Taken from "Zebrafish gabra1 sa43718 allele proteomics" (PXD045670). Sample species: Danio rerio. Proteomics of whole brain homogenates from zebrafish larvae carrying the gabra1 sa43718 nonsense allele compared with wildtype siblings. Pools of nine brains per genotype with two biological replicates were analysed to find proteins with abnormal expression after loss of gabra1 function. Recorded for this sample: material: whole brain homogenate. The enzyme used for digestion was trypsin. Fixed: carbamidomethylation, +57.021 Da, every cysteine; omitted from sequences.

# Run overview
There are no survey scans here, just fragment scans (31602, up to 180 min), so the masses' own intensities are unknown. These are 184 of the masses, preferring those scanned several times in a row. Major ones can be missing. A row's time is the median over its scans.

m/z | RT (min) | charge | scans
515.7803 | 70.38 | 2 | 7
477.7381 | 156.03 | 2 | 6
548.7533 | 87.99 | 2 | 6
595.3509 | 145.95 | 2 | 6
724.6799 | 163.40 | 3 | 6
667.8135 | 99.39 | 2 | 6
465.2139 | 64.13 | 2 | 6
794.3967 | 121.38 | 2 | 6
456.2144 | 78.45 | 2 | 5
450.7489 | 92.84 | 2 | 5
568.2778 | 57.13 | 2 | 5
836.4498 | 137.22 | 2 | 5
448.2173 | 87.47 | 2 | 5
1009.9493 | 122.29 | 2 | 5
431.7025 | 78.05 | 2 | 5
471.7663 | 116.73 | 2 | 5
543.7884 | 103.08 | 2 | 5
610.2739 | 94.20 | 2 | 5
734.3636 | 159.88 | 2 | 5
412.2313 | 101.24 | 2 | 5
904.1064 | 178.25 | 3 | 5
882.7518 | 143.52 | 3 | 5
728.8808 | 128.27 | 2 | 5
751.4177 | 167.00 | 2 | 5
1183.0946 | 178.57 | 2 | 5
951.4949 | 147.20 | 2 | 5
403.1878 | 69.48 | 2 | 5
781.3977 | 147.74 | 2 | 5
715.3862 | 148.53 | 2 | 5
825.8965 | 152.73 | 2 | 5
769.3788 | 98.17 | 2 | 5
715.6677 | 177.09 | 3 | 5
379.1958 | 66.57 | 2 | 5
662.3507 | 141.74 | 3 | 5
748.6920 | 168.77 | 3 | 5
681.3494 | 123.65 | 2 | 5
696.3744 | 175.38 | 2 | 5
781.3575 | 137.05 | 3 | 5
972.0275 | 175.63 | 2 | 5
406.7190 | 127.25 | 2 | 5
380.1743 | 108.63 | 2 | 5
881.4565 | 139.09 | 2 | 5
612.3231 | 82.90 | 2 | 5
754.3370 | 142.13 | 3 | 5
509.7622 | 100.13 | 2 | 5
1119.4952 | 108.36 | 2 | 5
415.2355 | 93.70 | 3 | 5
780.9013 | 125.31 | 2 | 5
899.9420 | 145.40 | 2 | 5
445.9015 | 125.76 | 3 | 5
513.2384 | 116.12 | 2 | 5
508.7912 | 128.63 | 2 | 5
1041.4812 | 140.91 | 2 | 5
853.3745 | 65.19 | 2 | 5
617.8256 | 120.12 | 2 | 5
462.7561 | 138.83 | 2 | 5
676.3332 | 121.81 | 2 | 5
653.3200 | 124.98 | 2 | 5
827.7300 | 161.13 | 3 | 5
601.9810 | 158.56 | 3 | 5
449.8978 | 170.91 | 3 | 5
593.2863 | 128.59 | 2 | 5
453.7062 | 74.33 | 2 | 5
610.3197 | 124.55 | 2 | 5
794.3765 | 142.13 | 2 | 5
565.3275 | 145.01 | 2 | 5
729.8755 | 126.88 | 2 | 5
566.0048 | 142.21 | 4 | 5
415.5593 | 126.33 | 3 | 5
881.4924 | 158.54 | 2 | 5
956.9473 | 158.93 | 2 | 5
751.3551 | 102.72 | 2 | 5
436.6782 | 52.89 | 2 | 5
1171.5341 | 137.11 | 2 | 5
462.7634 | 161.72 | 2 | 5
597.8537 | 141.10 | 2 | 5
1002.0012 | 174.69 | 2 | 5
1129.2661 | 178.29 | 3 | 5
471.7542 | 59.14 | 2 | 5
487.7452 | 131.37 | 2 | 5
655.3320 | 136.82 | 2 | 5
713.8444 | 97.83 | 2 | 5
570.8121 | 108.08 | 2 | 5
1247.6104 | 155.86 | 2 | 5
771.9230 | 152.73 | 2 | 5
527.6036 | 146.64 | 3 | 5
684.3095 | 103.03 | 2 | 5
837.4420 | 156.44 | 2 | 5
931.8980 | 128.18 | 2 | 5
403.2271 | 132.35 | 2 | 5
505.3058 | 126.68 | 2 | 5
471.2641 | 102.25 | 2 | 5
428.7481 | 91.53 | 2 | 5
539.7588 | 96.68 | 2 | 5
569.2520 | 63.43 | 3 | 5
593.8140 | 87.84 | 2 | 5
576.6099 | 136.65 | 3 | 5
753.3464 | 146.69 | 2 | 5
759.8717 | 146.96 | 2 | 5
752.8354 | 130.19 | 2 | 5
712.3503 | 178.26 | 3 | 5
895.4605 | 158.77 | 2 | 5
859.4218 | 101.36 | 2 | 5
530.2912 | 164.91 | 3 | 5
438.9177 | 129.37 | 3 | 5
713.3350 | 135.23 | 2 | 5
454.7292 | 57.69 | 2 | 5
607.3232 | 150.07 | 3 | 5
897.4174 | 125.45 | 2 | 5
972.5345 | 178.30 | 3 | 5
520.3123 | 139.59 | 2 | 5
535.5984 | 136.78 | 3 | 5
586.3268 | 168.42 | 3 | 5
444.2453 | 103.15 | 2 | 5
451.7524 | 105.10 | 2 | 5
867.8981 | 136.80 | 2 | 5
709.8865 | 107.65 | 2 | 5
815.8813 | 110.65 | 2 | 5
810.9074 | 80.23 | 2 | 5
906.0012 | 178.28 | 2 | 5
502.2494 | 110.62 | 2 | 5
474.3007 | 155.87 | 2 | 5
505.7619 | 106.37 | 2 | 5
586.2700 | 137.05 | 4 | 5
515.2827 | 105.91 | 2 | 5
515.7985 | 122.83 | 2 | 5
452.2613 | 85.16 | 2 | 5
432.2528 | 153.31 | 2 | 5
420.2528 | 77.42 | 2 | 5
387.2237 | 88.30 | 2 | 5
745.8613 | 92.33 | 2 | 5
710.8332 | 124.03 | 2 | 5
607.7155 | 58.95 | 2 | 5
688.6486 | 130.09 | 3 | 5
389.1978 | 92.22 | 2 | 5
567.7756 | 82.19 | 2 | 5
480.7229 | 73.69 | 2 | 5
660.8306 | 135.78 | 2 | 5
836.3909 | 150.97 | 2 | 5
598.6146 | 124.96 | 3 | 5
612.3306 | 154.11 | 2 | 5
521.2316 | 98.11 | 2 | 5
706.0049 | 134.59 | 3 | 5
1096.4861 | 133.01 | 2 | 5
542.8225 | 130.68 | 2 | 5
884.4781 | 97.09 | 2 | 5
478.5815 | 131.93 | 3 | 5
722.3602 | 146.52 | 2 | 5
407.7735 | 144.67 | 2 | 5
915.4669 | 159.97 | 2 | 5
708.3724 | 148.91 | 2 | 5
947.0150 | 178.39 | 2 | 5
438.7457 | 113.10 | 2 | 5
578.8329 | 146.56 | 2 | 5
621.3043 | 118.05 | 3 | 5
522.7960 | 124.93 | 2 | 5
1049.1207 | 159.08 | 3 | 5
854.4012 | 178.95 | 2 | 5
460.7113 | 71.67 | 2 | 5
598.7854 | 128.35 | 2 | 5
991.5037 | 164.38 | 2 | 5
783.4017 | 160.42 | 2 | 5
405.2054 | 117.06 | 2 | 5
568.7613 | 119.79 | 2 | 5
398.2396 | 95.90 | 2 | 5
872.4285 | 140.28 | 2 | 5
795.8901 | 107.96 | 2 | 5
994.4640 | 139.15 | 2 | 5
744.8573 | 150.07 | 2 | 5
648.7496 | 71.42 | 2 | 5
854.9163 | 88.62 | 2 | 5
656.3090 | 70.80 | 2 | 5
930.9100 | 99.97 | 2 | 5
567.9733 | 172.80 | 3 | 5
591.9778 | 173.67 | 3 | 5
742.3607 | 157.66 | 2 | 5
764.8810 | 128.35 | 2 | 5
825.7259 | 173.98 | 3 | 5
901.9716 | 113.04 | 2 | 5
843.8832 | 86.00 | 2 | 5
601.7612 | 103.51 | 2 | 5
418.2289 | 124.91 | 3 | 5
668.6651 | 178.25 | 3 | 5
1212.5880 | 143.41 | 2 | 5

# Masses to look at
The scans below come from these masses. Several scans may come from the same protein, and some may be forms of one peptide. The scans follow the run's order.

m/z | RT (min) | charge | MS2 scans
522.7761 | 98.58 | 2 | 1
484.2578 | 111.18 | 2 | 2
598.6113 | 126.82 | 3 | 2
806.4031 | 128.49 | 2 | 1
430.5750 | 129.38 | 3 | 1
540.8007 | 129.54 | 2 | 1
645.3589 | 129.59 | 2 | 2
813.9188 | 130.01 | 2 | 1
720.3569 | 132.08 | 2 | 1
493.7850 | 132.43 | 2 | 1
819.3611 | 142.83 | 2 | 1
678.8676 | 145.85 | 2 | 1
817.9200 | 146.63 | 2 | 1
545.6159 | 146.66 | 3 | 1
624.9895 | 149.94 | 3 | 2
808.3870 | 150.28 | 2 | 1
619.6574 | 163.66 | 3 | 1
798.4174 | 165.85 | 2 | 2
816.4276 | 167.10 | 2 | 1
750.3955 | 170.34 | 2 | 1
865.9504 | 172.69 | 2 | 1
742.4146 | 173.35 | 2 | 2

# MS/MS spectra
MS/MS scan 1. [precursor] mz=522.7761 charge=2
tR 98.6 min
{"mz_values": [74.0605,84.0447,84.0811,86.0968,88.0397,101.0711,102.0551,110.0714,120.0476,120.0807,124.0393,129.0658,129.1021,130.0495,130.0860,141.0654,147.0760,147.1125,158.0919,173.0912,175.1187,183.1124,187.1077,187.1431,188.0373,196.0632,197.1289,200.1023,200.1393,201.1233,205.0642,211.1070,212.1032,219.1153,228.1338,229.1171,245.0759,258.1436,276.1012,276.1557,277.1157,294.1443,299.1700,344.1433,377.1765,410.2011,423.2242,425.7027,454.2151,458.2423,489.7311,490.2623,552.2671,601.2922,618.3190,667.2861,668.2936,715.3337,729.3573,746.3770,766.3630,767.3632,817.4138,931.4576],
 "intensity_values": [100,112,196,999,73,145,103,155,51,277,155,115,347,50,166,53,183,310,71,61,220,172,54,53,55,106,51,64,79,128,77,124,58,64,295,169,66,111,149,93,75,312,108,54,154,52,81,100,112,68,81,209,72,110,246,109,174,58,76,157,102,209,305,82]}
Possible sequences:
1) LNAQQLSDR - 99%
Peak identities: 84.0447 = imm Q-NH3; 86.0968 = imm L/I; 88.0397 = imm D; 101.0711 = imm Q; 158.0919 = y1-NH3; 175.1187 = y1; 200.1393 = a2; 211.1070 = b2-NH3; 228.1338 = b2; 299.1700 = b3; 377.1765 = y3; 410.2011 = b4-NH3; 490.2623 = y4; 601.2922 = y5-NH3; 618.3190 = y5; 729.3573 = y6-NH3; 746.3770 = y6; 817.4138 = y7; 931.4576 = y8
Apparently also in the isolation window: AGM[Oxidation]VDEFEK, 2+, precursor 521.23. Ions: 129.0658 = b2; 147.1125 = y1; 276.1012 = b3; 276.1557 = y2; 423.2242 = y3; 552.2671 = y4; 766.3630 = y6

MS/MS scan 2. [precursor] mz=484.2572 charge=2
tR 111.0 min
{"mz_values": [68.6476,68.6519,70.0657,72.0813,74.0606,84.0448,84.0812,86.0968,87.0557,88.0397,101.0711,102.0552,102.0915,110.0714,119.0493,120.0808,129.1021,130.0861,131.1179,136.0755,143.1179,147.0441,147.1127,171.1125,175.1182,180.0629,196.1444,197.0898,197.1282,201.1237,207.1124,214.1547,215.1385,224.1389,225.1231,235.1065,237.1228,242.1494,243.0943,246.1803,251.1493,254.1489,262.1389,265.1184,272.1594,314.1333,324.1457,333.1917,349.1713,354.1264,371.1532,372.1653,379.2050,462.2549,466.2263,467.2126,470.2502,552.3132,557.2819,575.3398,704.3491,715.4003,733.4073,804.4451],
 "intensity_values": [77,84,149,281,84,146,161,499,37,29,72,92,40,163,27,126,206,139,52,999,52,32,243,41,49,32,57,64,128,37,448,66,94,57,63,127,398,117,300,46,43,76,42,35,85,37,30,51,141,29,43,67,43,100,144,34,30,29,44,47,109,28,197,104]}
Possible sequences:
1) YAGTILSDK - 99%
Peak identities: 74.0606 = imm T; 84.0812 = imm K-NH3; 86.0968 = imm L/I; 88.0397 = imm D; 129.1021 = y1-H2O; 130.0861 = y1-NH3; 136.0755 = imm Y; 147.1127 = y1; 197.1282 = int TI-H2O; 201.1237 = int LS; 207.1124 = a2; 215.1385 = int TI; 235.1065 = b2; 254.1489 = int GTI-H2O; 262.1389 = y2; 272.1594 = int GTI; 349.1713 = y3; 462.2549 = y4; 575.3398 = y5; 715.4003 = y7-H2O; 733.4073 = y7; 804.4451 = y8

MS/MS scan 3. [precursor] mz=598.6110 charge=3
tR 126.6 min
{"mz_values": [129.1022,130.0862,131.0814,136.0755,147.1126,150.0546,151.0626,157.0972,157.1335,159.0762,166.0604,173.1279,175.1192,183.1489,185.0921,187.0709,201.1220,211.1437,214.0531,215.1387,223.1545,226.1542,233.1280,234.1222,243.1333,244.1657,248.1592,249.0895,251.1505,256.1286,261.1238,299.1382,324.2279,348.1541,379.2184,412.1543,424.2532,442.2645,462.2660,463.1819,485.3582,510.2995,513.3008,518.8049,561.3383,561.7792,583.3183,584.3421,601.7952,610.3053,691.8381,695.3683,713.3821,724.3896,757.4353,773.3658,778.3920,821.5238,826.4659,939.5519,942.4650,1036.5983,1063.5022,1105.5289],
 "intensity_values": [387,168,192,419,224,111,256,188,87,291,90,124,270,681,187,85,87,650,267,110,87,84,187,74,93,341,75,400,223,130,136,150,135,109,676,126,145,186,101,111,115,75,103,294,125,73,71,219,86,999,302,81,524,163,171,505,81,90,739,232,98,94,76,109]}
Possible sequences:
1) TM[Oxidation]YYPYSDSPELRR - 90%
Peak identities: 136.0755 = imm Y; 175.1192 = y1; 185.0921 = b2-CH4SO; 249.0895 = b2; 348.1541 = b3-CH4SO; 379.2184 = y6++; 412.1543 = b3; 463.1819 = int PYSD; 561.7792 = y9++; 601.7952 = y10-NH3++; 610.3053 = y10++; 691.8381 = y11++; 757.4353 = y6; 773.3658 = y12++; 942.4650 = y8-NH3; 1105.5289 = y9-NH3

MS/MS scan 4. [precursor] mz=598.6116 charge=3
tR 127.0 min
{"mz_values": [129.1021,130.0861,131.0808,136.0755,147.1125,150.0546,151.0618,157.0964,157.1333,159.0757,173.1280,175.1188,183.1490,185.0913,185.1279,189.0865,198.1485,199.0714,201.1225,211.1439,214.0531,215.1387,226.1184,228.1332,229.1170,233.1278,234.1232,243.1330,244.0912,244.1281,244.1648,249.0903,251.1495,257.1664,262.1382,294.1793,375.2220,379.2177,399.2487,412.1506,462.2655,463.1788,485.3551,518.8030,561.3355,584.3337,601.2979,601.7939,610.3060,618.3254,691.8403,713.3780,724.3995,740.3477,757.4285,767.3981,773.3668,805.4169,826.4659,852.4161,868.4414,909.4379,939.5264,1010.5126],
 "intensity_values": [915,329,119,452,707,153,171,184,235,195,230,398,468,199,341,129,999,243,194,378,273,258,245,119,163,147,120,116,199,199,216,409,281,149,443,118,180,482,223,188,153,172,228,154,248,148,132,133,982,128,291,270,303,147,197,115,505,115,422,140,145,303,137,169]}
The same precursor as scan 3 and at about the same time. Recurring here: scan 3's b2, b3, y1, y6, y6++, y10++, y11++ and y12++.
Possible sequences:
1) TM[Oxidation]YYPYSDSPELRR - 90%
Peak identities: 136.0755 = imm Y; 175.1188 = y1; 185.0913 = b2-CH4SO; 249.0903 = b2; 379.2177 = y6++; 412.1506 = b3; 463.1788 = int PYSD; 601.2979 = y10-H2O++; 601.7939 = y10-NH3++; 610.3060 = y10++; 691.8403 = y11++; 757.4285 = y6; 773.3668 = y12++

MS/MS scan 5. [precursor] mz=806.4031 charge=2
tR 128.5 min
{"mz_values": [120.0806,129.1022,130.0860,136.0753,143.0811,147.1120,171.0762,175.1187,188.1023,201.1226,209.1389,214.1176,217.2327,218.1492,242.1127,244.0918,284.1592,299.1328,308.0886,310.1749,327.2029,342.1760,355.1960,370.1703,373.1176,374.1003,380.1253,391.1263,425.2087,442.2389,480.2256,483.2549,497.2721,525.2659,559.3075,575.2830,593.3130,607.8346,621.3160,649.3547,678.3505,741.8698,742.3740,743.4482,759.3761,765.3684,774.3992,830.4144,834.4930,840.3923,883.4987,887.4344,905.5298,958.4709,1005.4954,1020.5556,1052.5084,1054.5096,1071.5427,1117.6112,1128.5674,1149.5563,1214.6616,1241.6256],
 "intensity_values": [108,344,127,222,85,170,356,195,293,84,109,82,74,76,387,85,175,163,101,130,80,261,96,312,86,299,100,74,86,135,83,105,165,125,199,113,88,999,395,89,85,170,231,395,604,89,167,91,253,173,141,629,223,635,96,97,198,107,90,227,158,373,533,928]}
Possible sequences:
1) YSM[Oxidation]PPDAPHLLQAR - 90%
Peak identities: 136.0753 = imm Y; 175.1187 = y1; 380.1253 = b3-H2O; 559.3075 = y10++; 607.8346 = y11++; 774.3992 = precursor-CH4SO++; 834.4930 = y7; 905.5298 = y8; 1020.5556 = y9; 1117.6112 = y10; 1214.6616 = y11

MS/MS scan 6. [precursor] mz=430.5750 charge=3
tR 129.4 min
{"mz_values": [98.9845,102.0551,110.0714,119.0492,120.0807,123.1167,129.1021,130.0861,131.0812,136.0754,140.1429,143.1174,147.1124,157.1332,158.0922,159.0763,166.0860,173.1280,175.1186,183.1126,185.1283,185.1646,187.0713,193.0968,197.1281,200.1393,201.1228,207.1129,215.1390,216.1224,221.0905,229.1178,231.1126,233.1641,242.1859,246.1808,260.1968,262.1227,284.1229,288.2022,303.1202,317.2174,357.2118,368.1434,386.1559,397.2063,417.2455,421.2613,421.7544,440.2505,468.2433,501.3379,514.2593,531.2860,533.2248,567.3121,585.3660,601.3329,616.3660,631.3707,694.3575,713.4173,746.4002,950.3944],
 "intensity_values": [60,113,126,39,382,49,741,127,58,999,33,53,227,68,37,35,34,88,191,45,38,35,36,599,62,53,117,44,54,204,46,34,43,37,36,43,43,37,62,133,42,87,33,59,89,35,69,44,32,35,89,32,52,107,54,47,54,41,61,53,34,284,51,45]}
Possible sequences:
1) GYDLKPDAIAVK - 99%
Peak identities: 129.1021 = y1-H2O; 130.0861 = y1-NH3; 136.0754 = imm Y; 147.1124 = y1; 193.0968 = a2; 221.0905 = b2; 246.1808 = y2; 284.1229 = int PDA; 317.2174 = y3; 357.2118 = y7++; 397.2063 = int PDAI; 421.2613 = y8++; 468.2433 = int PDAIA; 501.3379 = y5; 514.2593 = b10-NH3++; 567.3121 = int PDAIAV; 616.3660 = y6; 713.4173 = y7

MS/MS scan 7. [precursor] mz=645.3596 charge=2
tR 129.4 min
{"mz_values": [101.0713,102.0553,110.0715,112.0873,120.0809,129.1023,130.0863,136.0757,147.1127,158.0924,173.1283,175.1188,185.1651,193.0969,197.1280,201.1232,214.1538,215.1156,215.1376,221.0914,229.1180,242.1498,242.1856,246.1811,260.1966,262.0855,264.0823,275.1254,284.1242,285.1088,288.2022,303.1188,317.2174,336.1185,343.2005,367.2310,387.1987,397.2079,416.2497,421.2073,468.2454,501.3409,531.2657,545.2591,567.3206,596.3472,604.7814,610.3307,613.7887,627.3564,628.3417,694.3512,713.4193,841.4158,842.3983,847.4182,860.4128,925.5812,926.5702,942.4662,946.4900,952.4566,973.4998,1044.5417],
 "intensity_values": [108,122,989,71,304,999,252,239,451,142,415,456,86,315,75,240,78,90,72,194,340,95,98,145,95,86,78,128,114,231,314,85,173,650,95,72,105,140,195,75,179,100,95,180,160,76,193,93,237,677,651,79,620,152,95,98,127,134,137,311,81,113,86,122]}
Same neutral mass as scan 6, at another charge and at about the same time. The peaks in common include scan 6's b2, y1, y2, y3, y5 and y7.
Possible sequences:
1) GYDLKPDAIAVK - 99%
Peak identities: 129.1023 = y1-H2O; 130.0863 = y1-NH3; 136.0757 = imm Y; 147.1127 = y1; 193.0969 = a2; 221.0914 = b2; 246.1811 = y2; 284.1242 = int PDA; 317.2174 = y3; 336.1185 = b3; 397.2079 = int PDAI; 468.2454 = int PDAIA; 501.3409 = y5; 713.4193 = y7; 842.3983 = b8-H2O; 860.4128 = b8; 973.4998 = b9; 1044.5417 = b10

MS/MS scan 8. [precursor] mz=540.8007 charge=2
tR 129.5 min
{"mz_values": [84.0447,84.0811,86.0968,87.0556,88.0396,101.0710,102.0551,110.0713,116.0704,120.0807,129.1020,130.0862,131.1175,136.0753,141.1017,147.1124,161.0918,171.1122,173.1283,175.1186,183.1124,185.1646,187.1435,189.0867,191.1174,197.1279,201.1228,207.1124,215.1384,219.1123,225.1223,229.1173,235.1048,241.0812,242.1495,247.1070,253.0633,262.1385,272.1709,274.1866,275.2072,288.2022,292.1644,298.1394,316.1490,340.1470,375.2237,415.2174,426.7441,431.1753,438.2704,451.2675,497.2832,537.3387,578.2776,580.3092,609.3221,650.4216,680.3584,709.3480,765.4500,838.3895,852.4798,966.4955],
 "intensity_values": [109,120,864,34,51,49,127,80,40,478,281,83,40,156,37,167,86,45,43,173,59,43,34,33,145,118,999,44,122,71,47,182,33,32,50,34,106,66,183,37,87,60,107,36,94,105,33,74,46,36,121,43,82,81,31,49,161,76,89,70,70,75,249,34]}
Possible sequences:
1) DLSDIVYKK - 99%
Peak identities: 84.0811 = imm K-NH3; 86.0968 = imm L/I; 88.0396 = a1; 129.1020 = y1-H2O; 130.0862 = y1-NH3; 136.0753 = imm Y; 147.1124 = y1; 201.1228 = a2; 229.1173 = b2; 275.2072 = y2; 292.1644 = int YK; 298.1394 = b3-H2O; 316.1490 = b3; 415.2174 = int SDIV; 426.7441 = y7++; 431.1753 = b4; 438.2704 = y3; 537.3387 = y4; 650.4216 = y5; 765.4500 = y6; 852.4798 = y7

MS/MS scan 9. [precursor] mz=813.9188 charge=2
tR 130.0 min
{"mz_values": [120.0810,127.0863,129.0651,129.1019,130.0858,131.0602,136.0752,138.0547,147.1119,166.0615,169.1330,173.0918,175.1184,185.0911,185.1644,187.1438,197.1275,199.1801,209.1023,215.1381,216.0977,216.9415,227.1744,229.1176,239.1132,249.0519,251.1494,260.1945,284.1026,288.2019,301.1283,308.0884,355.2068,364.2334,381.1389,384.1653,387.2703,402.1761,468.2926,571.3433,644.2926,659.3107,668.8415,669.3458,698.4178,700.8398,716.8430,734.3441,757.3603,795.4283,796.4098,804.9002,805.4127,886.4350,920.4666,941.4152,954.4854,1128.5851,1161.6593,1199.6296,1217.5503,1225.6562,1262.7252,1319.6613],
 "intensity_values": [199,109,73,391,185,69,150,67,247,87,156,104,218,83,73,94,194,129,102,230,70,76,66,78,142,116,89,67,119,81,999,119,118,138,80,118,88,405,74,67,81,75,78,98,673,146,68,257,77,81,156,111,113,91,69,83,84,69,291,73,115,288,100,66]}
Possible sequences:
1) YHTPVDM[Oxidation]LSVIHAK - 90%
Peak identities: 129.1019 = y1-H2O; 130.0858 = y1-NH3; 136.0752 = imm Y; 147.1119 = y1; 301.1283 = b2; 355.2068 = y3; 384.1653 = b3-H2O; 402.1761 = b3; 468.2926 = y4; 1161.6593 = y11-CH4SO; 1225.6562 = y11

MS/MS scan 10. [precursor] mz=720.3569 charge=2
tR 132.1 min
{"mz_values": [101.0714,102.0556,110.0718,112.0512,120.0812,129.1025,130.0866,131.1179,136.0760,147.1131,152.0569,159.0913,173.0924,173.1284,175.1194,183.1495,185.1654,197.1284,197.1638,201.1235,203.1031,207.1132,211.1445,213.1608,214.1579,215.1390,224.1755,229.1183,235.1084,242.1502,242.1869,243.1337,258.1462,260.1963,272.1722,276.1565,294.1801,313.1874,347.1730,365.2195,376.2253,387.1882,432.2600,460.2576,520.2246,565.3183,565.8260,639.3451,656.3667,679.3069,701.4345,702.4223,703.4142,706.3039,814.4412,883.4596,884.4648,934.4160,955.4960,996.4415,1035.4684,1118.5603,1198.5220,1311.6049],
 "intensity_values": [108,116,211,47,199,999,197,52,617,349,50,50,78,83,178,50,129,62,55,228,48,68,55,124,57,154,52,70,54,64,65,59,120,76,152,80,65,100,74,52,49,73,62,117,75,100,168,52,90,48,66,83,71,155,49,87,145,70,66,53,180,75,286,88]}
Possible sequences:
1) KLYTEVWDEEK - 99%
Peak identities: 102.0556 = imm E; 129.1025 = y1-H2O; 130.0866 = y1-NH3; 136.0760 = imm Y; 147.1131 = y1; 159.0913 = imm W; 224.1755 = b2-H2O; 242.1869 = b2; 258.1462 = y2-H2O; 276.1565 = y2; 387.1882 = y3-H2O; 520.2246 = y4; 706.3039 = y5; 934.4160 = y7; 1035.4684 = y8; 1198.5220 = y9; 1311.6049 = y10

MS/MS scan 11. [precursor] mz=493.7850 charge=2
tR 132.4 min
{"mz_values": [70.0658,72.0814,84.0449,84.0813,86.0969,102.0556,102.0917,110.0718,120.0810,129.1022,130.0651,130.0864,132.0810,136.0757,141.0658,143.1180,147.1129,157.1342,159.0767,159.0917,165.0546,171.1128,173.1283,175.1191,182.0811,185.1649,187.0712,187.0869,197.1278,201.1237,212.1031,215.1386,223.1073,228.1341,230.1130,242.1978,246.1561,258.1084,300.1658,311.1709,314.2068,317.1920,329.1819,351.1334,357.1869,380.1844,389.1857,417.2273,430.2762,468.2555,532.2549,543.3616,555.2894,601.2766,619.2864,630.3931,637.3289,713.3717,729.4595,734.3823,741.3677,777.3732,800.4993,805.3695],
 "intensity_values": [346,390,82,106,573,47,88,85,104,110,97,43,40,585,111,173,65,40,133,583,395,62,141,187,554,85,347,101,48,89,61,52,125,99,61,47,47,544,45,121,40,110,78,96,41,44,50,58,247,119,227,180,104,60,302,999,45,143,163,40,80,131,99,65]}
Possible sequences:
1) ADAVSIIAAR - 99%
Peak identities: 72.0814 = imm V; 86.0969 = imm L/I; 159.0767 = a2; 175.1191 = y1; 187.0712 = b2; 230.1130 = a3; 246.1561 = y2; 258.1084 = b3; 300.1658 = y3-NH3; 314.2068 = int SII; 317.1920 = y3; 430.2762 = y4; 543.3616 = y5; 630.3931 = y6; 729.4595 = y7; 800.4993 = y8
Apparently also in the isolation window: RIM[Oxidation]DSWY, 2+, precursor 493.72. Ions: 182.0811 = y1; 417.2273 = b3; 532.2549 = b4; 619.2864 = b5; 805.3695 = b6

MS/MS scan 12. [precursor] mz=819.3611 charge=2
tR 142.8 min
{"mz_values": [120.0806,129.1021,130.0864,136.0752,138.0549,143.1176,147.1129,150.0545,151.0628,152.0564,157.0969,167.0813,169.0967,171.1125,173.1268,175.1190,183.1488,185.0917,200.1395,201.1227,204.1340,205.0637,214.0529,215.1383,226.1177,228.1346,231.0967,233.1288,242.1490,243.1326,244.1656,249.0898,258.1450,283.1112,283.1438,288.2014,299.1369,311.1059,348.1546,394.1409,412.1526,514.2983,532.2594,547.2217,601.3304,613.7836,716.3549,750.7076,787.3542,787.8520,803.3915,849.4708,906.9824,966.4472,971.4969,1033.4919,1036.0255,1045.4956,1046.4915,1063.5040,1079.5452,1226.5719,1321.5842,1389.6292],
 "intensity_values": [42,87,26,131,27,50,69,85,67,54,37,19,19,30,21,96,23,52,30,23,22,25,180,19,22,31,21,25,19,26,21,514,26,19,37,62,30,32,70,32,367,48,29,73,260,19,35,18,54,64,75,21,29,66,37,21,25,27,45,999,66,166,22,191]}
Compared with scan 3, this peptide measures about 156.10 Da lighter. Shared peaks include scan 3's b2, b3 and y1. Moved by the same mass, divided by the ion's charge: that scan's y6 to 601.3304 (y5 here), y10++ to 532.2594 (y9++ here), y11++ to 613.7836 (y10++ here).
Possible sequences:
1) TM[Oxidation]YYPYSDSPELR - 99%
Peak identities: 136.0752 = imm Y; 175.1190 = y1; 185.0917 = b2-CH4SO; 215.1383 = int EL-CO; 243.1326 = int EL; 249.0898 = b2; 283.1112 = int M[Oxidation]Y-CO; 288.2014 = y2; 311.1059 = int M[Oxidation]Y; 348.1546 = b3-CH4SO; 394.1409 = b3-H2O; 412.1526 = b3; 514.2983 = y4; 532.2594 = y9++; 601.3304 = y5; 613.7836 = y10++; 716.3549 = y6; 803.3915 = y7; 966.4472 = y8; 1045.4956 = y9-H2O; 1063.5040 = y9; 1226.5719 = y10; 1389.6292 = y11

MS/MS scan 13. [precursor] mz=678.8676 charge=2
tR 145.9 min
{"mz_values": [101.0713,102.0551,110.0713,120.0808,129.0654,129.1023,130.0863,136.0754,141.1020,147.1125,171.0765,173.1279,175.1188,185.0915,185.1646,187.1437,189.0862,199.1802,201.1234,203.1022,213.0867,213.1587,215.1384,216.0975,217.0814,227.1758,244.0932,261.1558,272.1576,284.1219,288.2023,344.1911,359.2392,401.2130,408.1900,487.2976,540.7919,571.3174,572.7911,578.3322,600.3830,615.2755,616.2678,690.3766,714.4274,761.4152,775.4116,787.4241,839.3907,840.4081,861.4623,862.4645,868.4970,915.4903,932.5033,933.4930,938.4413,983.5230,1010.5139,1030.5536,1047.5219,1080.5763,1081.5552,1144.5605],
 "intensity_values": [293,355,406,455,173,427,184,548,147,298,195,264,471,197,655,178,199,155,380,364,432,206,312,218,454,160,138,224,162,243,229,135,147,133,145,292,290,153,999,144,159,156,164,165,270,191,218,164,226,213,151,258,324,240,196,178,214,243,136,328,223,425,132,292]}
Possible sequences:
1) VLPDAM[Oxidation]NLQLAR - 99%
Peak identities: 101.0713 = imm Q; 175.1188 = y1; 185.1646 = a2; 213.1587 = b2; 284.1219 = int PDA; 359.2392 = y3; 487.2976 = y4; 540.7919 = y10-CH4SO++; 572.7911 = y10++; 600.3830 = y5; 714.4274 = y6; 861.4623 = y7; 868.4970 = y8-CH4SO; 932.5033 = y8; 983.5230 = y9-CH4SO; 1047.5219 = y9; 1080.5763 = y10-CH4SO; 1144.5605 = y10
Apparently also in the isolation window: VIDPATATSVDLR, 2+, precursor 679.37. Ions: 288.2023 = y2; 690.3766 = y6; 761.4152 = y7; 862.4645 = y8; 933.4930 = y9; 1030.5536 = y10

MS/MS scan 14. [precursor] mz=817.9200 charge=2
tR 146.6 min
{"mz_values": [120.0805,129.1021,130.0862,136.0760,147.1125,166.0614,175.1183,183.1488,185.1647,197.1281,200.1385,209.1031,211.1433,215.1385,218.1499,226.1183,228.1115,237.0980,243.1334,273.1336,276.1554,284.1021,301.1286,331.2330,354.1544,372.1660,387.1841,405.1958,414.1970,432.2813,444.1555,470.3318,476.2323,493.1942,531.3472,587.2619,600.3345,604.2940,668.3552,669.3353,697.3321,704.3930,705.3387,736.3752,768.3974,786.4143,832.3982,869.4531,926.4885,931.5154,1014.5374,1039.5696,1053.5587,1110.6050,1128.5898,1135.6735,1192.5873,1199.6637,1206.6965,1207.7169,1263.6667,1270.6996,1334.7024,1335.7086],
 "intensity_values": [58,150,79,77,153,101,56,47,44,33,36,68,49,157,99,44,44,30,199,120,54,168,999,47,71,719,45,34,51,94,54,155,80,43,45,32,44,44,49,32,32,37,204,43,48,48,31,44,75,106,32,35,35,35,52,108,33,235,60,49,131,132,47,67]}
Possible sequences:
1) YHAPLDM[Oxidation]M[Oxidation]LVTLAK - 99%
Peak identities: 129.1021 = y1-H2O; 130.0862 = y1-NH3; 136.0760 = imm Y; 147.1125 = y1; 183.1488 = int PL-CO; 197.1281 = int TL-H2O; 200.1385 = y2-H2O; 209.1031 = int HA; 211.1433 = int PL; 215.1385 = int TL; 218.1499 = y2; 273.1336 = a2; 301.1286 = b2; 331.2330 = y3; 354.1544 = b3-H2O; 372.1660 = b3; 432.2813 = y4; 531.3472 = y5; 669.3353 = a6; 697.3321 = b6; 1199.6637 = y11-CH4SO; 1263.6667 = y11; 1270.6996 = y12-CH4SO; 1334.7024 = y12; 1335.7086 = y12 isotope

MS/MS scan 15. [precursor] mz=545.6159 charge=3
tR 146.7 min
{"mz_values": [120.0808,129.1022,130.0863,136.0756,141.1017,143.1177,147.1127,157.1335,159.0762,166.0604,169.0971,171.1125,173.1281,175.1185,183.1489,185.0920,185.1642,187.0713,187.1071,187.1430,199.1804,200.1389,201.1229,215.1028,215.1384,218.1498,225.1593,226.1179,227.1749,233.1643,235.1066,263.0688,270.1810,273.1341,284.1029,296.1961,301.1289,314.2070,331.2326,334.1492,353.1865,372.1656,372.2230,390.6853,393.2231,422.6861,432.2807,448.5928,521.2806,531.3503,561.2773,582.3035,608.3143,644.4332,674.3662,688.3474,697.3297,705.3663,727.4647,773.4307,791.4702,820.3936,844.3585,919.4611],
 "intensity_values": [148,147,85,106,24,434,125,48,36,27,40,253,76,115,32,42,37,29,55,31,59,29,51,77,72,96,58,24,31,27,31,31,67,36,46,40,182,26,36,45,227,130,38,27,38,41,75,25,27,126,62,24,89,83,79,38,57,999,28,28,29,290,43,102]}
The same neutral mass as scan 14, at another charge and at about the same time. The peaks in common include scan 14's b2, b3, b6, y1, y2, y3, y4 and y5.
Possible sequences:
1) YHAPLDM[Oxidation]M[Oxidation]LVTLAK - 99%
Peak identities: 129.1022 = y1-H2O; 130.0863 = y1-NH3; 136.0756 = imm Y; 147.1127 = y1; 200.1389 = y2-H2O; 201.1229 = y2-NH3; 218.1498 = y2; 273.1341 = a2; 301.1289 = b2; 314.2070 = y3-NH3; 331.2326 = y3; 372.1656 = b3; 422.6861 = b7++; 432.2807 = y4; 531.3503 = y5; 582.3035 = b5; 644.4332 = y6; 697.3297 = b6; 791.4702 = y7; 844.3585 = b7

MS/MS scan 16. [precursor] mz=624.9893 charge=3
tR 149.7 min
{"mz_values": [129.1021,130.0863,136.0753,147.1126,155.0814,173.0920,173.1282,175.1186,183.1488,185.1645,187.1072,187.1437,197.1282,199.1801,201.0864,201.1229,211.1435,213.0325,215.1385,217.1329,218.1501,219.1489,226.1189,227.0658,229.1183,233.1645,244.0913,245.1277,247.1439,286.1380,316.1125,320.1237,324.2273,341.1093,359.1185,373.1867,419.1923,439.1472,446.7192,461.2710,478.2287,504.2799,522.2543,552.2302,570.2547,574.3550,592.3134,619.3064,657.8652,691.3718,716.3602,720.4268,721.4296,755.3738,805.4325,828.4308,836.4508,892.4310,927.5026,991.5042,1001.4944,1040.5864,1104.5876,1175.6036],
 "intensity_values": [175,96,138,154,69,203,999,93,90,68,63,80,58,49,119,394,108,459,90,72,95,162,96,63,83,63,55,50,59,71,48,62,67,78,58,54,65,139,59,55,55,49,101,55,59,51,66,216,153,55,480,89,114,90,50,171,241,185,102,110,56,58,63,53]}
Possible sequences:
1) SIQDDPLLVHYM[Oxidation]QVAK - 99%
Peak identities: 129.1021 = y1-H2O; 130.0863 = y1-NH3; 136.0753 = imm Y; 147.1126 = y1; 173.1282 = a2; 201.1229 = b2; 218.1501 = y2; 324.2273 = int PLL; 359.1185 = int QDD; 446.7192 = y7++; 592.3134 = y5; 619.3064 = precursor-NH3+++; 657.8652 = y11++; 691.3718 = y6-CH4SO; 755.3738 = y6; 828.4308 = y7-CH4SO; 892.4310 = y7; 927.5026 = y8-CH4SO; 991.5042 = y8; 1040.5864 = y9-CH4SO; 1104.5876 = y9

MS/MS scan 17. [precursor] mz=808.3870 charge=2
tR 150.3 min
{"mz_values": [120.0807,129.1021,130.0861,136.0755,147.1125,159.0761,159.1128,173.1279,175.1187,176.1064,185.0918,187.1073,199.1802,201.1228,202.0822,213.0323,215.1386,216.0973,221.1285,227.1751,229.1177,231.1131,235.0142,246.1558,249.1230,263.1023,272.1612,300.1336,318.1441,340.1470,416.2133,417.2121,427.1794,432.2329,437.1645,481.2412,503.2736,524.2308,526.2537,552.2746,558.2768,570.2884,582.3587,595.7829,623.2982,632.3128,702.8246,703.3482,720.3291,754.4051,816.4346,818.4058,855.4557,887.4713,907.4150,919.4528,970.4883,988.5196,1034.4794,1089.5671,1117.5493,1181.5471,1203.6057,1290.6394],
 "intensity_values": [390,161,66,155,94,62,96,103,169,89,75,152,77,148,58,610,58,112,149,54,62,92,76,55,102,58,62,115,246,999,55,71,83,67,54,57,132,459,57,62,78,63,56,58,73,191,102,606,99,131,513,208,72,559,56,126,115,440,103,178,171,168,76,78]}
Possible sequences:
1) FTSVFDTPVM[Oxidation]EQAK - 90%
Peak identities: 120.0807 = imm F; 129.1021 = y1-H2O; 130.0861 = y1-NH3; 147.1125 = y1; 201.1228 = y2-NH3; 221.1285 = a2; 231.1131 = b2-H2O; 249.1230 = b2; 318.1441 = b3-H2O; 417.2121 = b4-H2O; 703.3482 = y6-H2O; 754.4051 = y7-CH4SO; 818.4058 = y7; 855.4557 = y8-CH4SO; 919.4528 = y8; 970.4883 = y9-CH4SO; 1034.4794 = y9; 1117.5493 = y10-CH4SO; 1181.5471 = y10

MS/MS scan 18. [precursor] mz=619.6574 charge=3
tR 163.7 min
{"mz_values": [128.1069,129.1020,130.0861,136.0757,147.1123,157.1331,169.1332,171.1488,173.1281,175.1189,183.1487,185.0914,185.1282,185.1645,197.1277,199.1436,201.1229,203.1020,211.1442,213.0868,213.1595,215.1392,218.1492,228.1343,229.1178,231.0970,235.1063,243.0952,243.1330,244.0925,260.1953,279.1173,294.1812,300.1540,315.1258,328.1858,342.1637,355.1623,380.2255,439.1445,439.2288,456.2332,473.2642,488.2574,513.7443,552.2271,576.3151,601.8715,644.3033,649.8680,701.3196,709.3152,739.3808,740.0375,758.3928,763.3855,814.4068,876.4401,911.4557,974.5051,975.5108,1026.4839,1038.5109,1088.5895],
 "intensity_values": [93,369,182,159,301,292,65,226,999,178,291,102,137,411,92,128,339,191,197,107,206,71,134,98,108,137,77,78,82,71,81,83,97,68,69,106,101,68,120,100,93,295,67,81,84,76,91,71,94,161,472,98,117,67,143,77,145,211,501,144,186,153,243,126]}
Relative to scan 16, this peptide measures about 16.00 Da lighter. The peaks in common include scan 16's b2, y1 and y2. Shifted by that mass: that scan's y5 to 576.3151, y6 to 739.3808, y7 to 876.4401, y8 to 975.5108, y9 to 1088.5895.
Possible sequences:
1) SIQDDPLLVHYMQVAK - 99%
Peak identities: 129.1020 = y1-H2O; 130.0861 = y1-NH3; 136.0757 = imm Y; 147.1123 = y1; 173.1281 = a2; 201.1229 = b2; 218.1492 = y2; 488.2574 = y8++; 576.3151 = y5; 649.8680 = y11++; 739.3808 = y6; 876.4401 = y7; 975.5108 = y8; 1088.5895 = y9

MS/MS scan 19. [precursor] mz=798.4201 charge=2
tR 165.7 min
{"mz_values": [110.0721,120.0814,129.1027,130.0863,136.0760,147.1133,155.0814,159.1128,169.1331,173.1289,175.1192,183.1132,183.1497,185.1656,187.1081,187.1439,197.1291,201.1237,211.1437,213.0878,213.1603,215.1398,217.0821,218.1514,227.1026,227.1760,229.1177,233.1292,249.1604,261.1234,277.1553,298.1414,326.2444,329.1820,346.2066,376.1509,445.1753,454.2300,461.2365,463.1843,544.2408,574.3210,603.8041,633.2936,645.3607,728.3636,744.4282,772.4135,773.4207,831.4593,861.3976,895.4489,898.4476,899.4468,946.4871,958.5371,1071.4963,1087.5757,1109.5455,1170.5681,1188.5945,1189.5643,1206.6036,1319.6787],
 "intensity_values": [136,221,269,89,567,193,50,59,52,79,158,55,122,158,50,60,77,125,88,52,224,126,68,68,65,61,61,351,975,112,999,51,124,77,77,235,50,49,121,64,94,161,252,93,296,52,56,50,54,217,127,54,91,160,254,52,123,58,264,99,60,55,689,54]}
Possible sequences:
1) YLLPYDSVALDQAK - 99%
Peak identities: 129.1027 = y1-H2O; 130.0863 = y1-NH3; 136.0760 = imm Y; 147.1133 = y1; 159.1128 = int SV-CO; 183.1497 = int LP-CO; 187.1081 = int SV; 201.1237 = y2-NH3; 211.1437 = int LP; 218.1514 = y2; 227.1760 = int LL; 229.1177 = int LD; 233.1292 = int PY-CO; 249.1604 = a2; 261.1234 = int PY; 277.1553 = b2; 329.1820 = y3-NH3; 346.2066 = y3; 376.1509 = int PYD; 461.2365 = y4; 463.1843 = int PYDS; 574.3210 = y5; 603.8041 = y11++; 633.2936 = int PYDSVA; 645.3607 = y6; 744.4282 = y7; 831.4593 = y8; 946.4871 = y9; 1109.5455 = y10; 1188.5945 = y11-H2O; 1206.6036 = y11; 1319.6787 = y12

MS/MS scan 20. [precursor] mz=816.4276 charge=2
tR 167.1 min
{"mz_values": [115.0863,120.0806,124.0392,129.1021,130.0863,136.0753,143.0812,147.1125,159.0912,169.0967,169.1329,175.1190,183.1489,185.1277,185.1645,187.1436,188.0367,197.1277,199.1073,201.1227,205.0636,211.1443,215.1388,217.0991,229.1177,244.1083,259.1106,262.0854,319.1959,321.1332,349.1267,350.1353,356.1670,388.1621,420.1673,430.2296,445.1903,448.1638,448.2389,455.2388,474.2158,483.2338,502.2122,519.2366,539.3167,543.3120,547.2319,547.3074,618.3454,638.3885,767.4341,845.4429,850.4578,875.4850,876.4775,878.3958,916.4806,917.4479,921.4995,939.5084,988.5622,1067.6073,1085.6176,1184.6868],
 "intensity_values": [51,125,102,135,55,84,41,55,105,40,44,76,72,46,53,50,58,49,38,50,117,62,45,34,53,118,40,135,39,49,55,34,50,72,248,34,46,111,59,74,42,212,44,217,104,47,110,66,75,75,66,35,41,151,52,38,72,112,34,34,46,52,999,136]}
Possible sequences:
1) GM[Oxidation]GWVPIGSLAVETAK - 99%
Peak identities: 129.1021 = y1-H2O; 130.0863 = y1-NH3; 147.1125 = y1; 159.0912 = imm W; 169.1329 = int VP-CO; 183.1489 = int PI-CO; 185.1277 = int LA; 197.1277 = int VP; 201.1227 = y2-NH3; 205.0636 = b2; 211.1443 = int PI; 229.1177 = int VE; 244.1083 = int GW; 262.0854 = b3; 319.1959 = y3; 420.1673 = a4; 430.2296 = y4-H2O; 448.1638 = b4; 448.2389 = y4; 483.2338 = b5-CH4SO; 519.2366 = a5; 539.3167 = int PIGSLA; 543.3120 = y11++; 547.2319 = b5; 547.3074 = y5; 618.3454 = y6; 875.4850 = y9; 988.5622 = y10; 1067.6073 = y11-H2O; 1085.6176 = y11; 1184.6868 = y12

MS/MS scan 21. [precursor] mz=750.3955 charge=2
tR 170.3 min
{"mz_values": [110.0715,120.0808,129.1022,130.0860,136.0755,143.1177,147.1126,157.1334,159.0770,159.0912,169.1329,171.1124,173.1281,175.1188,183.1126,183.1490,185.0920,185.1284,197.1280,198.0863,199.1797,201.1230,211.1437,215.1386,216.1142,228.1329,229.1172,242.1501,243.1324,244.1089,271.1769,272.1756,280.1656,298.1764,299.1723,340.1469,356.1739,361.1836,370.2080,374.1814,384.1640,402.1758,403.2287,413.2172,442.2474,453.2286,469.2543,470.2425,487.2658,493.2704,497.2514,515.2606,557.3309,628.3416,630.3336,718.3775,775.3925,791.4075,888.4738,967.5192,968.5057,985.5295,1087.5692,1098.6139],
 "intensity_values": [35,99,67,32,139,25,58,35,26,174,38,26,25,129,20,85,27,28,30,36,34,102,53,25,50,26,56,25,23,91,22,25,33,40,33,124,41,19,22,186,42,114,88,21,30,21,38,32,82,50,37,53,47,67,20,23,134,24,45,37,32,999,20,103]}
Possible sequences:
1) GTGWIPIGSLDVER - 99%
Peak identities: 143.1177 = int IG-CO; 159.0770 = b2; 159.0912 = imm W; 171.1124 = int IG; 173.1281 = int SL-CO; 175.1188 = y1; 183.1126 = int SL-H2O; 183.1490 = int IP-CO; 198.0863 = b3-H2O; 201.1230 = int SL; 211.1437 = int IP; 216.1142 = int GW-CO; 229.1172 = int LD; 244.1089 = int GW; 374.1814 = a4; 384.1640 = b4-H2O; 402.1758 = b4; 403.2287 = y3; 487.2658 = a5; 493.2704 = y9++; 497.2514 = b5-H2O; 515.2606 = b5; 718.3775 = y6; 775.3925 = y7; 888.4738 = y8; 967.5192 = y9-H2O; 968.5057 = y9-NH3; 985.5295 = y9; 1098.6139 = y10

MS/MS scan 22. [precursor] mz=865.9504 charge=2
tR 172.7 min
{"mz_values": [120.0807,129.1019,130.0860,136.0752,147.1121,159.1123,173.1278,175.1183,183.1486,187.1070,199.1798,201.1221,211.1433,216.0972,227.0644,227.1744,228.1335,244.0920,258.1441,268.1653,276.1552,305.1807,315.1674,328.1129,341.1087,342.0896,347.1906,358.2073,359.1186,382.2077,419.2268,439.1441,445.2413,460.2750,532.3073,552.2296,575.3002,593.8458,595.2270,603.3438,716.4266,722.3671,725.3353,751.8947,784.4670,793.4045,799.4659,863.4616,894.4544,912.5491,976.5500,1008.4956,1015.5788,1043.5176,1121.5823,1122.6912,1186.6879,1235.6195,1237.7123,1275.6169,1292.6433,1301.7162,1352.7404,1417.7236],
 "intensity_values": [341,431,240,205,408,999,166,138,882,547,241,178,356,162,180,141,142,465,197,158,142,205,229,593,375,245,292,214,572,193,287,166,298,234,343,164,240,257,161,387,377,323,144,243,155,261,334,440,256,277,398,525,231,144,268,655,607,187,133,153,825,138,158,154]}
Possible sequences:
1) SVQDDPLLM[Oxidation]LALNSAK - 99%
Peak identities: 129.1019 = y1-H2O; 130.0860 = y1-NH3; 147.1121 = y1; 159.1123 = a2; 187.1070 = b2; 201.1221 = y2-NH3; 305.1807 = y3; 315.1674 = b3; 328.1129 = int DDP; 359.1186 = int QDD; 419.2268 = y4; 532.3073 = y5; 593.8458 = y11++; 603.3438 = y6; 716.4266 = y7; 799.4659 = y8-CH4SO; 863.4616 = y8; 912.5491 = y9-CH4SO; 976.5500 = y9; 1122.6912 = y11-CH4SO; 1186.6879 = y11; 1237.7123 = y12-CH4SO; 1301.7162 = y12; 1352.7404 = y13-CH4SO

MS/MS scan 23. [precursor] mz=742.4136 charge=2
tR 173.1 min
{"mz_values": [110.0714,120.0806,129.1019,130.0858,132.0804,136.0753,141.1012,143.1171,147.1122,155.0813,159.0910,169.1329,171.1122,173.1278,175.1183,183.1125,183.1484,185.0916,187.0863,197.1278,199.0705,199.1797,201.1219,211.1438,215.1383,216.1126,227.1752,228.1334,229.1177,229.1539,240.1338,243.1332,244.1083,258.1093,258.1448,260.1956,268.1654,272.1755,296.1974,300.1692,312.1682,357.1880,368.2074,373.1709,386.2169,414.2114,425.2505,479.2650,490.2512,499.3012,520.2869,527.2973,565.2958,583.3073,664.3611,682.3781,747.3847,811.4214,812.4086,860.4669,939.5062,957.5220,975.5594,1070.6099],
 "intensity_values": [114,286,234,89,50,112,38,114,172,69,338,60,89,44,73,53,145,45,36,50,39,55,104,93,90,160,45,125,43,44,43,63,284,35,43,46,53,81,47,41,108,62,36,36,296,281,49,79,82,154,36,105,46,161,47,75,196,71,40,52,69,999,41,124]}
Possible sequences:
1) GIGWIPIGSLDVEK - 99%
Peak identities: 129.1019 = y1-H2O; 130.0858 = y1-NH3; 143.1171 = a2; 147.1122 = y1; 159.0910 = imm W; 171.1122 = b2; 173.1278 = int SL-CO; 183.1125 = int SL-H2O; 183.1484 = int IP-CO; 201.1219 = int SL; 211.1438 = int IP; 216.1126 = int GW-CO; 228.1334 = b3; 229.1177 = int LD; 244.1083 = int GW; 258.1448 = y2-H2O; 268.1654 = int PIG; 272.1755 = int WI-CO; 300.1692 = int WI; 357.1880 = int IGW; 373.1709 = int GSLD; 386.2169 = a4; 414.2114 = b4; 479.2650 = y9++; 490.2512 = y4; 499.3012 = a5; 527.2973 = b5; 583.3073 = int PIGSLD; 747.3847 = y7; 860.4669 = y8; 939.5062 = y9-H2O; 957.5220 = y9; 1070.6099 = y10

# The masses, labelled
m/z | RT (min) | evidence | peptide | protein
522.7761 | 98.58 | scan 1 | LNAQQLSDR | neb
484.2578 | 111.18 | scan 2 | YAGTILSDK | neb
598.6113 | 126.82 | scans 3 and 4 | TM[Oxidation]YYPYSDSPELRR | neb
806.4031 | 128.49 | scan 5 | YSM[Oxidation]PPDAPHLLQAR | neb
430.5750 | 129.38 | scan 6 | GYDLKPDAIAVK | neb
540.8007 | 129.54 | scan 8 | DLSDIVYKK | neb
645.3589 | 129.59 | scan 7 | GYDLKPDAIAVK | neb
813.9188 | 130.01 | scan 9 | YHTPVDM[Oxidation]LSVIHAK | neb
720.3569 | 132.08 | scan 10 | KLYTEVWDEEK | neb
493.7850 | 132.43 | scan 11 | ADAVSIIAAR | neb
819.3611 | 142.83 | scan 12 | TM[Oxidation]YYPYSDSPELR | neb
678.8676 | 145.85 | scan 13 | VLPDAM[Oxidation]NLQLAR | neb
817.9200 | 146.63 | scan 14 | YHAPLDM[Oxidation]M[Oxidation]LVTLAK | neb
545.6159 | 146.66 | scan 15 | YHAPLDM[Oxidation]M[Oxidation]LVTLAK | neb
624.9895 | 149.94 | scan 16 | SIQDDPLLVHYM[Oxidation]QVAK | neb
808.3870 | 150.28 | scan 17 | FTSVFDTPVM[Oxidation]EQAK | neb
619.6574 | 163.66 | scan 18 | SIQDDPLLVHYMQVAK | neb
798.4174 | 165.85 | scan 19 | YLLPYDSVALDQAK | neb
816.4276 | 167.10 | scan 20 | GM[Oxidation]GWVPIGSLAVETAK | neb
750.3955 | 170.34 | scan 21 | GTGWIPIGSLDVER | neb
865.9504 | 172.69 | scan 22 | SVQDDPLLM[Oxidation]LALNSAK | neb
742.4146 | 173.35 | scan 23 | GIGWIPIGSLDVEK | neb

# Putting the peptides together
- Scans 1, 2, 3, 4, 5, 6, 7, 8, 9, 10, 11, 12, 13, 14, 15, 16, 17, 18, 19, 20, 21, 22 and 23: 19 peptides of Nebulin isoform X1 (neb, A0AC58GGB3). These scans cover residues 181-205, 212-220, 353-361, 621-634, 652-665, 756-769, 791-802, 832-847, 865-878, 930-943, 965-987, 1418-1433, 1772-1781, 1874-1885, 1906-1919 and 2052-2067 of its 6327 residues.